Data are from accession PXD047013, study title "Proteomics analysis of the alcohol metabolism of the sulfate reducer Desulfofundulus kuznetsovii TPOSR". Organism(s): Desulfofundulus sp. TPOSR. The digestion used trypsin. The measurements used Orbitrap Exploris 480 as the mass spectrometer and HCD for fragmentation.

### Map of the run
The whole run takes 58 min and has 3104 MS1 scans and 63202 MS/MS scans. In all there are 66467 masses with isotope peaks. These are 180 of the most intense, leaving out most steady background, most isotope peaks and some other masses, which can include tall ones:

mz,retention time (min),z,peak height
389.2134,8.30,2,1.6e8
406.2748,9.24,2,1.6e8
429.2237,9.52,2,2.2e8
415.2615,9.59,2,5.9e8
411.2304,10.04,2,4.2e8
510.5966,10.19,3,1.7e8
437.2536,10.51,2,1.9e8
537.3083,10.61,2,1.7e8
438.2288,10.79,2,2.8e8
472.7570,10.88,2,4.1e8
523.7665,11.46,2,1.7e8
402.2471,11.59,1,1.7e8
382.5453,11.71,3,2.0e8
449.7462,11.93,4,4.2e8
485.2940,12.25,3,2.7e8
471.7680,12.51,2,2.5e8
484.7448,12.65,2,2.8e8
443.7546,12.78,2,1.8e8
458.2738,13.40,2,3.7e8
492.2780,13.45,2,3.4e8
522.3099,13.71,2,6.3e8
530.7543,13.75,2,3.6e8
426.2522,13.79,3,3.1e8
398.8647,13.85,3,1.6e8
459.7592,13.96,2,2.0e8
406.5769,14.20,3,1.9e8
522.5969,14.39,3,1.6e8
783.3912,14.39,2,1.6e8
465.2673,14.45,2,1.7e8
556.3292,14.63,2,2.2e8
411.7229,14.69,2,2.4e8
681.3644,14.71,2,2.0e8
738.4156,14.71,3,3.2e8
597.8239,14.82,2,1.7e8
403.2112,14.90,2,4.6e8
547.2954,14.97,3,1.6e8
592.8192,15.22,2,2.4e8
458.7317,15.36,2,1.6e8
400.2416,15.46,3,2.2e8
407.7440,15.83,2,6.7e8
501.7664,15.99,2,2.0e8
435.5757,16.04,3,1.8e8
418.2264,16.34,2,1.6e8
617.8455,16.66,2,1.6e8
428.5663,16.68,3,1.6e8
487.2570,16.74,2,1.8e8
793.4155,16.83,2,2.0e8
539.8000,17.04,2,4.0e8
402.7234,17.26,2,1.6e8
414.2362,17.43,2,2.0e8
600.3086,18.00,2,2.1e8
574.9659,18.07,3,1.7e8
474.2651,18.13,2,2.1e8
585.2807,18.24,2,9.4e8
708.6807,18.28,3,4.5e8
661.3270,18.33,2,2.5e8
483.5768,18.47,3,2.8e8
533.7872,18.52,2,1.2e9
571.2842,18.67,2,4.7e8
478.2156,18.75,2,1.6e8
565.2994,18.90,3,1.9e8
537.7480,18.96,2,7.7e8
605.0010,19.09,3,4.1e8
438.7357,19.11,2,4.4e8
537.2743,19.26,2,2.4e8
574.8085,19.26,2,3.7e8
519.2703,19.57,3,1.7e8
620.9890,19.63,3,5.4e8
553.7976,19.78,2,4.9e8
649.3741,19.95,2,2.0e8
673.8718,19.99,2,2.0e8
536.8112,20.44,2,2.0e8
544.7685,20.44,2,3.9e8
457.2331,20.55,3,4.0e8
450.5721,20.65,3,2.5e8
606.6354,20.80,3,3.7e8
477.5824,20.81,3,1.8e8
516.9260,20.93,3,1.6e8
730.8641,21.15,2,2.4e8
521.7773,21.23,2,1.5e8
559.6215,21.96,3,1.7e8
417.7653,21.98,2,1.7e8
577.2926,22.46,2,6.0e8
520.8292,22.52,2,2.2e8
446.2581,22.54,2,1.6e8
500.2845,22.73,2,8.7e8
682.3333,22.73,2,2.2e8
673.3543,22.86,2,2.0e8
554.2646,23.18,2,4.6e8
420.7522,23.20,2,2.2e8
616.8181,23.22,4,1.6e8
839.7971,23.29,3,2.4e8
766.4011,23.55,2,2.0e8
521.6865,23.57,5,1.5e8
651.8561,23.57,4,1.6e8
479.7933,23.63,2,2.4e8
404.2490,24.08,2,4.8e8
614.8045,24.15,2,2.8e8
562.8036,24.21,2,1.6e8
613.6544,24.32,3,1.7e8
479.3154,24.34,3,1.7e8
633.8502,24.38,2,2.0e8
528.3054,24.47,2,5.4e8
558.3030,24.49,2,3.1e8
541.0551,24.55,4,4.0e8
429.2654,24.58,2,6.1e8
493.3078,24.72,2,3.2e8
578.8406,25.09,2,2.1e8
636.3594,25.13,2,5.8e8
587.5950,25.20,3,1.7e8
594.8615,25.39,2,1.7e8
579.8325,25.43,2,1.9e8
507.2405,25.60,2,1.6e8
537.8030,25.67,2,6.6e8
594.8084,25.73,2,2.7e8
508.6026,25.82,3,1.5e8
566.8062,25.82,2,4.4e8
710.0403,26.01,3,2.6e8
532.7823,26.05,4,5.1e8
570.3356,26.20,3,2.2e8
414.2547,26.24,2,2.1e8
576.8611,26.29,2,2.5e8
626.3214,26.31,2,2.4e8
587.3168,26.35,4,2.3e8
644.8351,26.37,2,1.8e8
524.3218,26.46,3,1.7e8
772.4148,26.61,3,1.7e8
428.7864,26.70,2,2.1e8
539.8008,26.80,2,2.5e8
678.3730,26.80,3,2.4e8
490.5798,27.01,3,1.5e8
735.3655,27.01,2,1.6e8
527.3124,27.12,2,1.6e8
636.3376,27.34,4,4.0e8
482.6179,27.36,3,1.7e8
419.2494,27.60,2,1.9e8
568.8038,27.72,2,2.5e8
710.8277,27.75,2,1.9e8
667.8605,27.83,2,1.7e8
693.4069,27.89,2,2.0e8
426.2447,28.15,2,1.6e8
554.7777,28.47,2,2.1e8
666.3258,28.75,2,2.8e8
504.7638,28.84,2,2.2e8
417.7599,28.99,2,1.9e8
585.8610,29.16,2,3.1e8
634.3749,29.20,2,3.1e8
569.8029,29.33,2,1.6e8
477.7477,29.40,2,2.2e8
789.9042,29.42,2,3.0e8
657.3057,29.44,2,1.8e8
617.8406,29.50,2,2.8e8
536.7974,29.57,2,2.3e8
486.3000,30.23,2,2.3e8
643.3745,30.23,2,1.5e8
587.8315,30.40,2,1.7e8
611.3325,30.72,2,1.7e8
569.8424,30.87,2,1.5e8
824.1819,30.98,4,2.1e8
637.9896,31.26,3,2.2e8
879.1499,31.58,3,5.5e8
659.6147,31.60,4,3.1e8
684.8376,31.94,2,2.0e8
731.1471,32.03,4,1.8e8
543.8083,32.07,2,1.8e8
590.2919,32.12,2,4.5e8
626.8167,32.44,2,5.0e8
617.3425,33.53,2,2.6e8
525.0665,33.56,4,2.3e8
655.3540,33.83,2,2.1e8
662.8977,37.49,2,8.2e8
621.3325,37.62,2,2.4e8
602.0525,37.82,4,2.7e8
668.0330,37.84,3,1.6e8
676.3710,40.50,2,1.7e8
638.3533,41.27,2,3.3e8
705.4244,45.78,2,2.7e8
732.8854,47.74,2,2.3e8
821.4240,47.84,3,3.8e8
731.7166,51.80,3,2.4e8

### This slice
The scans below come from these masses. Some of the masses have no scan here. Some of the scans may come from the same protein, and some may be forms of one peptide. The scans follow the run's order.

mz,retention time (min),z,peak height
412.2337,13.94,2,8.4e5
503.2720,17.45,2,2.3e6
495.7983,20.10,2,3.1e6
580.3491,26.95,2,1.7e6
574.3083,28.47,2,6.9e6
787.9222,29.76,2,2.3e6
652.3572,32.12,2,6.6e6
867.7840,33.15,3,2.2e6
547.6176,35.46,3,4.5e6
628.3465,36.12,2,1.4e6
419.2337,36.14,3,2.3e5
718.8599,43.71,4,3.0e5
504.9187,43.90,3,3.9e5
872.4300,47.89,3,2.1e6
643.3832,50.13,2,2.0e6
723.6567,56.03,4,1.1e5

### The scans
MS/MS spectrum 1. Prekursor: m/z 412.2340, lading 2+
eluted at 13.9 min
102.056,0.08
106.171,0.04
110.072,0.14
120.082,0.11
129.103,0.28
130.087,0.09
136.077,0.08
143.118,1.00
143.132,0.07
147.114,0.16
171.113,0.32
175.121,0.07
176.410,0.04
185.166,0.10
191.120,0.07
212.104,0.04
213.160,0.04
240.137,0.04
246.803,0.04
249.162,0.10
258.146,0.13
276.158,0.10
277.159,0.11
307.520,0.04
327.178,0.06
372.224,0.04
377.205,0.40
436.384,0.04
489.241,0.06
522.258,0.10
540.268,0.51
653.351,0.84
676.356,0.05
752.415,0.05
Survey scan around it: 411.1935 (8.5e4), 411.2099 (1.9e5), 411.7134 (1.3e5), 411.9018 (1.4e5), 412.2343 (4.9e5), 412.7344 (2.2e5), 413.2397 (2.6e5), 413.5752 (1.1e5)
Peaks accounted for: 147.114: y1; 276.158: y2; 377.205: y3; 540.268: y4; 653.351: y5; 327.178: y5^2+; 752.415: y6; 171.113: b2; 129.103: y1-H2O; 130.087: y1-NH3; 258.146: y2-H2O; 522.258: y4-H2O; 143.118: a2; 185.166: internal VI-CO; 213.160: internal VI; 102.056: Imm-E; 136.077: Imm-Y
Peptide matches:
1) AVIYTEK (prob. 98%)

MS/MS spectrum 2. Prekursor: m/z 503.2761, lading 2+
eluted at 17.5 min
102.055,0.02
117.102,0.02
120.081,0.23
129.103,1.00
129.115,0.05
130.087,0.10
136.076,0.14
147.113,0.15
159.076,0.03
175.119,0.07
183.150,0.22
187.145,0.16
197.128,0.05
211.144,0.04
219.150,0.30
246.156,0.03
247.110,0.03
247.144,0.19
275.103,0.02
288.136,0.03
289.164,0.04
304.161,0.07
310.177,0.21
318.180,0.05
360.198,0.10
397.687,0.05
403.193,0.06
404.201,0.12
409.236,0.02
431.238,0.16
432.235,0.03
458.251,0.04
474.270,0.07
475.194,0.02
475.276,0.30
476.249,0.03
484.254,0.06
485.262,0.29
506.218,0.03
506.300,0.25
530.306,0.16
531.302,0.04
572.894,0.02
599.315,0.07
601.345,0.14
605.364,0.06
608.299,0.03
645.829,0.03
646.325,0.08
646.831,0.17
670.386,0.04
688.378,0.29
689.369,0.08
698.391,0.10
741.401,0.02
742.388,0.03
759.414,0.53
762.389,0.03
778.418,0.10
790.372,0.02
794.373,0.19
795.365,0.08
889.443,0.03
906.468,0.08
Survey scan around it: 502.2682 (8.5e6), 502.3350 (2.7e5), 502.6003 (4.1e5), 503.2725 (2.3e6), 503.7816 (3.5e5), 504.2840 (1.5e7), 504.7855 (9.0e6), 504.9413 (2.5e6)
Peaks accounted for: 175.119: y1; 289.164: y3; 360.198: y4; 431.238: y5; 530.306: y6; 601.345: y7; 688.378: y8; 759.414: y9; 906.468: y10; 247.144: b2; 318.180: b3; 476.249: b5; 741.401: y9-H2O; 742.388: y9-NH3; 889.443: y10-NH3; 219.150: a2; 120.081: Imm-F; 129.115: Imm-R
Peptide matches:
1) VFASAVAAGGR (prob. 90%)

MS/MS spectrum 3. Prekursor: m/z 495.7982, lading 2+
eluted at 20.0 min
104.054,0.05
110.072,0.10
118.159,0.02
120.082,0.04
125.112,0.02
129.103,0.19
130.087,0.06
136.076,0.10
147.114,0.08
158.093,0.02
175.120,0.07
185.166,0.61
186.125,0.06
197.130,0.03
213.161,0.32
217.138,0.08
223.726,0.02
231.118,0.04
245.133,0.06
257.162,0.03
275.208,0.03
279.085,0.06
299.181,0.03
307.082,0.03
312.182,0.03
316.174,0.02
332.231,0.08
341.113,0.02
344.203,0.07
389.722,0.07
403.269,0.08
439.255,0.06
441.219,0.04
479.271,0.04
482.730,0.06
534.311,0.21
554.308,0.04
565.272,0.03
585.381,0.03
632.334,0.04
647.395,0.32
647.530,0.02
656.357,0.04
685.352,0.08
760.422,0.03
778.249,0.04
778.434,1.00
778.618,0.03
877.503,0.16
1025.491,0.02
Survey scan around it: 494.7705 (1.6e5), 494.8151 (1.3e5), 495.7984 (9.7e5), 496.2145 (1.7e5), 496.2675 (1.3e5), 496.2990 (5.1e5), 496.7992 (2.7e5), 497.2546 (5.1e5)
Peaks accounted for: 147.114: y1; 275.208: y2; 332.231: y3; 403.269: y4; 534.311: y5; 647.395: y6; 778.434: y7; 389.722: y7^2+; 877.503: y8; 439.255: y8^2+; 213.161: b2; 344.203: b3; 129.103: y1-H2O; 130.087: y1-NH3; 185.166: a2; 186.125: internal GK; 217.138: internal ML-CO; 231.118: internal VM; 245.133: internal ML; 257.162: internal AGK; 104.054: Imm-M
Peptide matches:
1) LVMLMAGKK (prob. 99%)

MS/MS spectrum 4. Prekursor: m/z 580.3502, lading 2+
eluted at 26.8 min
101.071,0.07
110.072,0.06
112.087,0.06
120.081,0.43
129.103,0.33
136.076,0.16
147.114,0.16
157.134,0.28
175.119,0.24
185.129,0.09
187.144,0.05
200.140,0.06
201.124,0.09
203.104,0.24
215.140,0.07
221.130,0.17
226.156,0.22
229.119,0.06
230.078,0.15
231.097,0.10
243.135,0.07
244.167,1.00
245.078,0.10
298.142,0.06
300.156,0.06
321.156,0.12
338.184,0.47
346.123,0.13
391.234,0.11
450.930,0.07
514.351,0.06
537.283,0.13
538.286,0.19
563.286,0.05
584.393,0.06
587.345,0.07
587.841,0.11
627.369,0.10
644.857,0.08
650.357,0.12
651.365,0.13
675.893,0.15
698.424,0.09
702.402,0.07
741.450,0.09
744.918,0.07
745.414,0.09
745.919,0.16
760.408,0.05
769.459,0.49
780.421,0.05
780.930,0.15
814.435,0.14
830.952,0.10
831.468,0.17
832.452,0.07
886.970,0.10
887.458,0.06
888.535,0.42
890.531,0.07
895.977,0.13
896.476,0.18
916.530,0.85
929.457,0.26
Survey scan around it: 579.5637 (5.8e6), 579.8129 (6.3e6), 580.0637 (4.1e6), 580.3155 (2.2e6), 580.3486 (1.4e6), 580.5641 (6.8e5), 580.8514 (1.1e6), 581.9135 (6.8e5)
Peaks accounted for: 147.114: y1; 244.167: y2; 391.234: y3; 215.140: b2; 698.424: b6; 769.459: b7; 916.530: b8; 129.103: y1-H2O; 226.156: y2-H2O; 187.144: a2; 888.535: a8; 112.087: Imm-R-NH3; 120.081: Imm-F
Peptide matches:
1) TIRDVIAFPK (prob. 99%)

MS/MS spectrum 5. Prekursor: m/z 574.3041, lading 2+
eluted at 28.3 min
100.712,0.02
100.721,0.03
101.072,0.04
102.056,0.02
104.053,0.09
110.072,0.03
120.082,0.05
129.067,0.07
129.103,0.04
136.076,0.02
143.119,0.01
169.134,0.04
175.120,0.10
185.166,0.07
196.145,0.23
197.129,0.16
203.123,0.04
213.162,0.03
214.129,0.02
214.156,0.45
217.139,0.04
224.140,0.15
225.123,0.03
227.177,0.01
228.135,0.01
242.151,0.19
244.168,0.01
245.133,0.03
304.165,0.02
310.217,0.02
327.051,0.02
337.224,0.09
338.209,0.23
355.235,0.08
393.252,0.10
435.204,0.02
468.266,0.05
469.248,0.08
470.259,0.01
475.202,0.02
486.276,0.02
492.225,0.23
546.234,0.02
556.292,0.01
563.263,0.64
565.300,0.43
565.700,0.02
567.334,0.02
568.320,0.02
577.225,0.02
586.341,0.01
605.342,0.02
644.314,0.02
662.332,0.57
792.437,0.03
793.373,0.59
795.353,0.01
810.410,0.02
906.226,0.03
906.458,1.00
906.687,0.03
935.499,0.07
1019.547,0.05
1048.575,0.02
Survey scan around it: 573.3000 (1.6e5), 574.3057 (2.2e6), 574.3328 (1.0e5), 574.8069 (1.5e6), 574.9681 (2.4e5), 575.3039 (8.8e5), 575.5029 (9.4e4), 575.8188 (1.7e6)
Peaks accounted for: 175.120: y1; 304.165: y2; 435.204: y3; 492.225: y4; 563.263: y5; 662.332: y6; 793.373: y7; 906.458: y8; 1019.547: y9; 242.151: b2; 355.235: b3; 486.276: b4; 475.202: y4-NH3; 546.234: y5-NH3; 224.140: b2-H2O; 225.123: b2-NH3; 337.224: b3-H2O; 338.209: b3-NH3; 468.266: b4-H2O; 469.248: b4-NH3; 567.334: b5-H2O; 568.320: b5-NH3; 101.072: a1; 214.156: a2; 565.300: precursor-H2O^2+; 129.067: internal AG; 217.139: internal LM-CO; 227.177: internal IL; 228.135: internal VAG; 245.133: internal LM; 102.056: Imm-E; 104.053: Imm-M
Peptide matches:
1) QILMVAGMER (prob. 99%)

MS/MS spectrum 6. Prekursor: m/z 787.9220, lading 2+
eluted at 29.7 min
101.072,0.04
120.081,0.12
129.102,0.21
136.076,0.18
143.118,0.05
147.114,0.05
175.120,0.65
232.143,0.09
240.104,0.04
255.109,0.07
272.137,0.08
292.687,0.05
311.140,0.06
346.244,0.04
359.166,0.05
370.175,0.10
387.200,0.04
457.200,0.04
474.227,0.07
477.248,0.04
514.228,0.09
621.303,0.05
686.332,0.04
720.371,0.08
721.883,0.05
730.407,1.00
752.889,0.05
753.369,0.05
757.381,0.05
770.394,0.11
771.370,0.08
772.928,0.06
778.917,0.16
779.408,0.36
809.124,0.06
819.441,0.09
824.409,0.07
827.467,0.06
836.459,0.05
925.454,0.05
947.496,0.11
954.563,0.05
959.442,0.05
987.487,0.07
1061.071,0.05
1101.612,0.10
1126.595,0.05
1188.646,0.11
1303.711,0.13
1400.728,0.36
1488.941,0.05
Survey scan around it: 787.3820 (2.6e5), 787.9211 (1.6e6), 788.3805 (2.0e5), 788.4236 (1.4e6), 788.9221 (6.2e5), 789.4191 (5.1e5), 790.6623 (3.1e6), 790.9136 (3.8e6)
Peaks accounted for: 175.120: y1; 387.200: y3; 621.303: y5; 720.371: y6; 819.441: y7; 947.496: y8; 1303.711: y12; 730.407: y13^2+; 272.137: b2; 359.166: b3; 1101.612: b10; 1188.646: b11; 1400.728: b13; 370.175: y3-NH3; 255.109: b2-NH3; 778.917: precursor-H2O^2+; 779.408: precursor-NH3^2+; 101.072: Imm-Q; 120.081: Imm-F
Peptide matches:
1) DRSGLVQVVFSPDR (prob. 99%)

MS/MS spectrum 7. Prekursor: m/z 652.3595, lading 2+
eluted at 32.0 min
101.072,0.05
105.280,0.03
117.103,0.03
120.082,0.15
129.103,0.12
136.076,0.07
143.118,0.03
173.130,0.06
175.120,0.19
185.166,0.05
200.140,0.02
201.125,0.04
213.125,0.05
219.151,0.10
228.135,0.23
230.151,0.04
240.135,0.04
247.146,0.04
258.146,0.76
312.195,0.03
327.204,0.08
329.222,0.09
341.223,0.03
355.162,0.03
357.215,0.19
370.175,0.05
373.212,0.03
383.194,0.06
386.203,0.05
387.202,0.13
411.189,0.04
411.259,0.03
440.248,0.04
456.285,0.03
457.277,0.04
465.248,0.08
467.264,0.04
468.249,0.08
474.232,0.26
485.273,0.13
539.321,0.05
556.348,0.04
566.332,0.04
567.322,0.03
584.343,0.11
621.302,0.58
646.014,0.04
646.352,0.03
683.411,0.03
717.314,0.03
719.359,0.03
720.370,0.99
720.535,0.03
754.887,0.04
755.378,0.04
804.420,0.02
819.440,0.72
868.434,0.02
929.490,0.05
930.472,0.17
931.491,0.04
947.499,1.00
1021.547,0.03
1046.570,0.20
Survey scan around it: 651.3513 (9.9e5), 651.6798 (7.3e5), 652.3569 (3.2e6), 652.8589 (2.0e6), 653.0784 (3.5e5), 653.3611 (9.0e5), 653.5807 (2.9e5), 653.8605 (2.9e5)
Relative to scan 6, the neutral mass is about 271.12 Da lighter. Shared peaks include scan 6's y1, y3, y5, y6, y7 and y8.
Peaks accounted for: 175.120: y1; 387.202: y3; 474.232: y4; 621.302: y5; 720.370: y6; 819.440: y7; 947.499: y8; 1046.570: y9; 258.146: b3; 357.215: b4; 485.273: b5; 584.343: b6; 683.411: b7; 370.175: y3-NH3; 929.490: y8-H2O; 930.472: y8-NH3; 465.248: y8-H2O^2+; 240.135: b3-H2O; 467.264: b5-H2O; 468.249: b5-NH3; 566.332: b6-H2O; 230.151: a3; 329.222: a4; 457.277: a5; 556.348: a6; 200.140: internal VQ-CO; 219.151: internal VF-CO; 228.135: internal VQ; 247.146: internal VF; 327.204: internal VQV; 341.223: internal LVQ; 101.072: Imm-Q; 120.082: Imm-F
Peptide matches:
1) SGLVQVVFSPDR (prob. 99%)

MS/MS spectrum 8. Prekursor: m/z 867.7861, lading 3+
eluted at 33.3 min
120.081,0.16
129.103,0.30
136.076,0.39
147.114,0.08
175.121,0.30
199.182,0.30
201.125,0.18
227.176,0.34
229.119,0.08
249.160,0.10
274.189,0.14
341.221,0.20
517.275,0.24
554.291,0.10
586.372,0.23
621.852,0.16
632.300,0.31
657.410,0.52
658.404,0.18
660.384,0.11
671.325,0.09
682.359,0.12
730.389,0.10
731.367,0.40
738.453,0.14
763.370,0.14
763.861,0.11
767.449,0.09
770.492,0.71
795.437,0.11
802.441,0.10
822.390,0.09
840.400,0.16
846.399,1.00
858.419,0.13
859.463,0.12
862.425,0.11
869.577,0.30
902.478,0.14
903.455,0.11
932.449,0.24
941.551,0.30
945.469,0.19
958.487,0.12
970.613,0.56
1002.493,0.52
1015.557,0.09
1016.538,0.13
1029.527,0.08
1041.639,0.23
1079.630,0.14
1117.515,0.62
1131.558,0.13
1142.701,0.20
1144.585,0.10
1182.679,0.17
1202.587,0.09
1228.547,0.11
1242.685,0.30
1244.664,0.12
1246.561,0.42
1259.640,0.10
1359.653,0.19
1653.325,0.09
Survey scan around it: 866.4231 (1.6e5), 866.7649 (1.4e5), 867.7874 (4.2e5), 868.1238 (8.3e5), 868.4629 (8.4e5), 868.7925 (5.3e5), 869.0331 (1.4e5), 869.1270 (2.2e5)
Peaks accounted for: 175.121: y1; 274.189: y2; 517.275: y4; 632.300: y5; 731.367: y6; 846.399: y7; 945.469: y8; 1002.493: y9; 1117.515: y10; 1246.561: y11; 1359.653: y12; 932.449: y16^2+; 227.176: b2; 341.221: b3; 738.453: b7; 1079.630: b10; 1242.685: b11; 621.852: b11^2+; 1228.547: y11-H2O; 671.325: y12-H2O^2+; 199.182: a2; 120.081: Imm-F; 136.076: Imm-Y
Peptide matches:
1) ILNPAKTPPFYIEDGVDVDENVR (prob. 99%)
Probable co-eluting peptide: EVATKTNDVAGDGTTTATVLAQAIVR (3+, m/z 868.13): 229.119: b2; 586.372: y5; 657.410: y6; 770.492: y7; 958.487: b9; 970.613: y9; 1029.527: b10; 1142.701: y11

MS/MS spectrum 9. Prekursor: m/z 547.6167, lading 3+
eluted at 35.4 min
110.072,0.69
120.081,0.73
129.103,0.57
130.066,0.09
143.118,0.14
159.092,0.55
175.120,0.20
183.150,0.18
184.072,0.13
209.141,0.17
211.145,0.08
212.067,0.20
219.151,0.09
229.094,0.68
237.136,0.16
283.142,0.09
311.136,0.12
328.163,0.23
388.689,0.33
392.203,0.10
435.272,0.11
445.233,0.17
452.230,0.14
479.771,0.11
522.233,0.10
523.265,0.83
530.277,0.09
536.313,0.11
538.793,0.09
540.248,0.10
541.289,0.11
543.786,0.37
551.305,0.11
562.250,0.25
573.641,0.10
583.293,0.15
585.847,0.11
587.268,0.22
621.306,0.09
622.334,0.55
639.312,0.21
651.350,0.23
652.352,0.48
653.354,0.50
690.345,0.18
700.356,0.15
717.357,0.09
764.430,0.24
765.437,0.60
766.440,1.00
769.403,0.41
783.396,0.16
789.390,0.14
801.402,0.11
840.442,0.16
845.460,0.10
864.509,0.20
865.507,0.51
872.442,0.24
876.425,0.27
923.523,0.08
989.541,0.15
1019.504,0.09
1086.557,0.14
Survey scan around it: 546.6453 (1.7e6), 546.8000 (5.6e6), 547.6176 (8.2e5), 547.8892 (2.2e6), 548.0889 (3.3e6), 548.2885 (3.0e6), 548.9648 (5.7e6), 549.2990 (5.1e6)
Peaks accounted for: 175.120: y1; 452.230: y3; 523.265: y4; 622.334: y5; 769.403: y6; 840.442: y7; 587.268: b5; 700.356: b6; 801.402: b7; 872.442: b8; 1019.504: b9; 690.345: y12-H2O^2+; 783.396: b7-H2O; 392.203: b7-H2O^2+; 120.081: Imm-F
Peptide matches:
1) KDIDDLTAFVANYR (prob. 99%)
Probable co-eluting peptide: NNVLTDFIR (2+, m/z 546.30): 229.094: b2; 328.163: b3; 435.272: y3; 651.350: y5; 764.430: y6

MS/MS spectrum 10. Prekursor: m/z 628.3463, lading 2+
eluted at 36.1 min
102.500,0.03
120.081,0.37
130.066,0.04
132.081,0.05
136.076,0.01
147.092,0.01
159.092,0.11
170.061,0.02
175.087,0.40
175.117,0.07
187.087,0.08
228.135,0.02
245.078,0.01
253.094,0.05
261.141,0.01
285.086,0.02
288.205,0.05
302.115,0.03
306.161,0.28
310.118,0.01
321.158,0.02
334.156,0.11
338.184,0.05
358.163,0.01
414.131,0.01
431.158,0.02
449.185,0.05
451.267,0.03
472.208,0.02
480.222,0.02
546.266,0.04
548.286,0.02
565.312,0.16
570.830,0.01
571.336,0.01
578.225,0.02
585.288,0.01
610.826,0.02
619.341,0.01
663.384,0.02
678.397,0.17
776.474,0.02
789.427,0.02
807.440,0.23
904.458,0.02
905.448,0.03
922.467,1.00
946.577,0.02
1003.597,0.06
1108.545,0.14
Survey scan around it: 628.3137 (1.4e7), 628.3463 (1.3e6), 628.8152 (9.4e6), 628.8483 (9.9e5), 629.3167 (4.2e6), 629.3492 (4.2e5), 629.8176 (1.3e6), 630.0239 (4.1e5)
Peaks accounted for: 175.117: y1; 288.205: y2; 663.384: y5; 776.474: y6; 946.577: y8; 1003.597: y9; 570.830: y10^2+; 253.094: b2; 310.118: b3; 480.222: b5; 619.341: precursor-H2O^2+; 120.081: Imm-F; 571.336: y10^2+ 13C
Peptide matches:
1) DHGGLIFIDLR (prob. 99%)

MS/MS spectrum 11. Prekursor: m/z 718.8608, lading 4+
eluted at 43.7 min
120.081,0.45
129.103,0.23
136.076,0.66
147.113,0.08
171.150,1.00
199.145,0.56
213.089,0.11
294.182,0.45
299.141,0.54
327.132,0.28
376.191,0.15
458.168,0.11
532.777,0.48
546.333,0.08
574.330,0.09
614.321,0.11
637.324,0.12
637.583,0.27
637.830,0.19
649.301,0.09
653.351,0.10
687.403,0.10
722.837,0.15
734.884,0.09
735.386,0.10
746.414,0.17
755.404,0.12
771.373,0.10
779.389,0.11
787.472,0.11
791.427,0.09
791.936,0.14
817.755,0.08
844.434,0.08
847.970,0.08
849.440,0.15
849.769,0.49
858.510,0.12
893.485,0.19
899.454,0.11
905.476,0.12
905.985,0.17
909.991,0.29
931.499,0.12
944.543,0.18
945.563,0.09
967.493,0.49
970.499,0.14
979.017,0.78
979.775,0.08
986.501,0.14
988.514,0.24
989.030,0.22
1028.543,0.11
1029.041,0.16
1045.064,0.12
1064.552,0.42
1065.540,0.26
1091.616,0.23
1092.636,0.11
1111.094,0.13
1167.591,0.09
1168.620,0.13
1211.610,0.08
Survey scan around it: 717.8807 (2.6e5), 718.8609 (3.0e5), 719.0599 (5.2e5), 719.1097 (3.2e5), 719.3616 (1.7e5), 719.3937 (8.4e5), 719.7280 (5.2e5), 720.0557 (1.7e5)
Peaks accounted for: none
Peptide matches: unknown

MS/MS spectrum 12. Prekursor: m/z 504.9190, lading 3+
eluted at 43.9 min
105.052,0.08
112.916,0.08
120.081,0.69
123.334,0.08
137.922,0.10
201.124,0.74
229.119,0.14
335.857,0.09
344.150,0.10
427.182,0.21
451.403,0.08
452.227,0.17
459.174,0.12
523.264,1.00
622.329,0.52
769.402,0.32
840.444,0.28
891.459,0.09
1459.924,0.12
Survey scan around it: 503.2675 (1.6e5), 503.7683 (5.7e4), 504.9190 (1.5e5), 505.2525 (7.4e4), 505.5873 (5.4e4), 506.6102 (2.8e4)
Against scan 9, the neutral mass is about 128.09 Da lighter. Shared peaks include that scan's y3, y4, y5, y6 and y7. Moved by the same mass: that scan's b5 to 459.174 (b4 here).
Peaks accounted for: 452.227: y3; 523.264: y4; 622.329: y5; 769.402: y6; 840.444: y7; 229.119: b2; 344.150: b3; 459.174: b4; 201.124: a2; 120.081: Imm-F
Peptide matches:
1) DIDDLTAFVANYR (prob. 99%)

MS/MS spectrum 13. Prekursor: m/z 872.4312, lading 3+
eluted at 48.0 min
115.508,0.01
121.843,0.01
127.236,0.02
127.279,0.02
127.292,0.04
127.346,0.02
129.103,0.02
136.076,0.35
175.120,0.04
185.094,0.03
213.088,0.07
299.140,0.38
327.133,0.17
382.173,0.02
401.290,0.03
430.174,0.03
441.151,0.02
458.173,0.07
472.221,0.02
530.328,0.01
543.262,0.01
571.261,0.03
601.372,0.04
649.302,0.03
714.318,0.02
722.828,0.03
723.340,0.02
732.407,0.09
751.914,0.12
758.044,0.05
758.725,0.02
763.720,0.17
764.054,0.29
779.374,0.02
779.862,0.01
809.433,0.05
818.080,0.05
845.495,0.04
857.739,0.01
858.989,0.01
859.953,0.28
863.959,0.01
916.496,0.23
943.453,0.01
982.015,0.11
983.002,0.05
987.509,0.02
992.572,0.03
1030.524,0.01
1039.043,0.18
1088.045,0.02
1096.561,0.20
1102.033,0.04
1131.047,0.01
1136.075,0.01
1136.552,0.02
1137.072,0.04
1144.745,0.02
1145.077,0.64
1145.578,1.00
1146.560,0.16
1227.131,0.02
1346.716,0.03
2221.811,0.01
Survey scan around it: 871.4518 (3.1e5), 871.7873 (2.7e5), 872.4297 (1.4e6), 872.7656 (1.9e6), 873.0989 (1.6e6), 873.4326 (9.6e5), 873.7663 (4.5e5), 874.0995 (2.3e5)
Peaks accounted for: none
Peptide matches: no confident match

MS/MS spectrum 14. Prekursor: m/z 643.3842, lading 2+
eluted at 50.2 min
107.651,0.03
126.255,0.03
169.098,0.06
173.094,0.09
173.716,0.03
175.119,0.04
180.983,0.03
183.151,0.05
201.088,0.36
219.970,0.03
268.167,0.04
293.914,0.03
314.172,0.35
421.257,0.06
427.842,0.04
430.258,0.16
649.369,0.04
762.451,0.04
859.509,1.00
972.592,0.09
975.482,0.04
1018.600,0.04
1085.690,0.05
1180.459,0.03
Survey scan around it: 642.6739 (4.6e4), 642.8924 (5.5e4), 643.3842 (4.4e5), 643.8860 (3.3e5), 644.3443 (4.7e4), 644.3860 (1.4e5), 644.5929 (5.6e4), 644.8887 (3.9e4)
Peaks accounted for: 175.119: y1; 421.257: y3; 649.369: y5; 762.451: y6; 859.509: y7; 430.258: y7^2+; 972.592: y8; 201.088: b2; 314.172: b3; 173.094: a2
Peptide matches:
1) AELLPLIDVFR (prob. 99%)

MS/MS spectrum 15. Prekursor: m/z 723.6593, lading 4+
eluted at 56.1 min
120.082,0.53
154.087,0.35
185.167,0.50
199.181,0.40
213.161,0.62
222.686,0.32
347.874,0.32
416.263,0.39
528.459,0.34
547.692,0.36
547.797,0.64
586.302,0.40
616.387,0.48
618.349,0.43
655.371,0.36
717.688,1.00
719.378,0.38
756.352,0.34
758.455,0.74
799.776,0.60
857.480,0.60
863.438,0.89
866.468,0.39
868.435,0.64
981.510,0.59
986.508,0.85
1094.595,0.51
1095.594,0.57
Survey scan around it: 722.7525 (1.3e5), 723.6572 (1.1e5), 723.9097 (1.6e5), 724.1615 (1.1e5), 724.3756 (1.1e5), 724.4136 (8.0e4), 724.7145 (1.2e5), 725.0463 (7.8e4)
Peaks accounted for: 416.263: y4; 616.387: y6; 758.455: y8; 868.435: b8; 981.510: b9; 1094.595: b10; 547.797: b10^2+; 120.082: Imm-F; 1095.594: b10 13C
Peptide matches:
1) RLEAEPGDLLLFVADQPAVVAASLGALR (prob. 60%)

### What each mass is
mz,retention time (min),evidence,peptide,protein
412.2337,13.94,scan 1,AVIYTEK,era
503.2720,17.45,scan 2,VFASAVAAGGR,aspS
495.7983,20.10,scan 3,LVMLMAGKK,aspS
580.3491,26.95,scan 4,TIRDVIAFPK,aspS
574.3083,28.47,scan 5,QILMVAGMER,aspS
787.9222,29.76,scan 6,DRSGLVQVVFSPDR,aspS
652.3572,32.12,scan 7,SGLVQVVFSPDR,aspS
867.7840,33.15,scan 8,ILNPAKTPPFYIEDGVDVDENVR,aspS
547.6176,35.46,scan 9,KDIDDLTAFVANYR,aspS
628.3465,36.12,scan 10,DHGGLIFIDLR,aspS
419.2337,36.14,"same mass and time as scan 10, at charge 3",DHGGLIFIDLR,aspS
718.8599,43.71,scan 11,unassigned,-
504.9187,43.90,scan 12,DIDDLTAFVANYR,aspS
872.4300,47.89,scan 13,unassigned,-
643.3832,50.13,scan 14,AELLPLIDVFR,era
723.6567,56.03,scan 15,RLEAEPGDLLLFVADQPAVVAASLGALR (uncertain),"aspS, if the peptide is right"

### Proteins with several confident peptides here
- Scans 1 and 14: 2 peptides of GTPase Era (era, A0A1M6A856, Desulfofundulus thermosubterraneus). These scans cover residues 132-142 and 232-238 of its 300 residues.
- Scans 2, 3, 4, 5, 6, 7, 8, 9, 10 and 12: 10 peptides of Aspartate--tRNA(Asp/Asn) ligase (aspS, A0A1M6IE55, Desulfofundulus thermosubterraneus). These scans cover residues 37-61, 110-132, 210-219, 318-328, 343-356 and 545-563 of its 599 residues. Scan 15 may belong here too.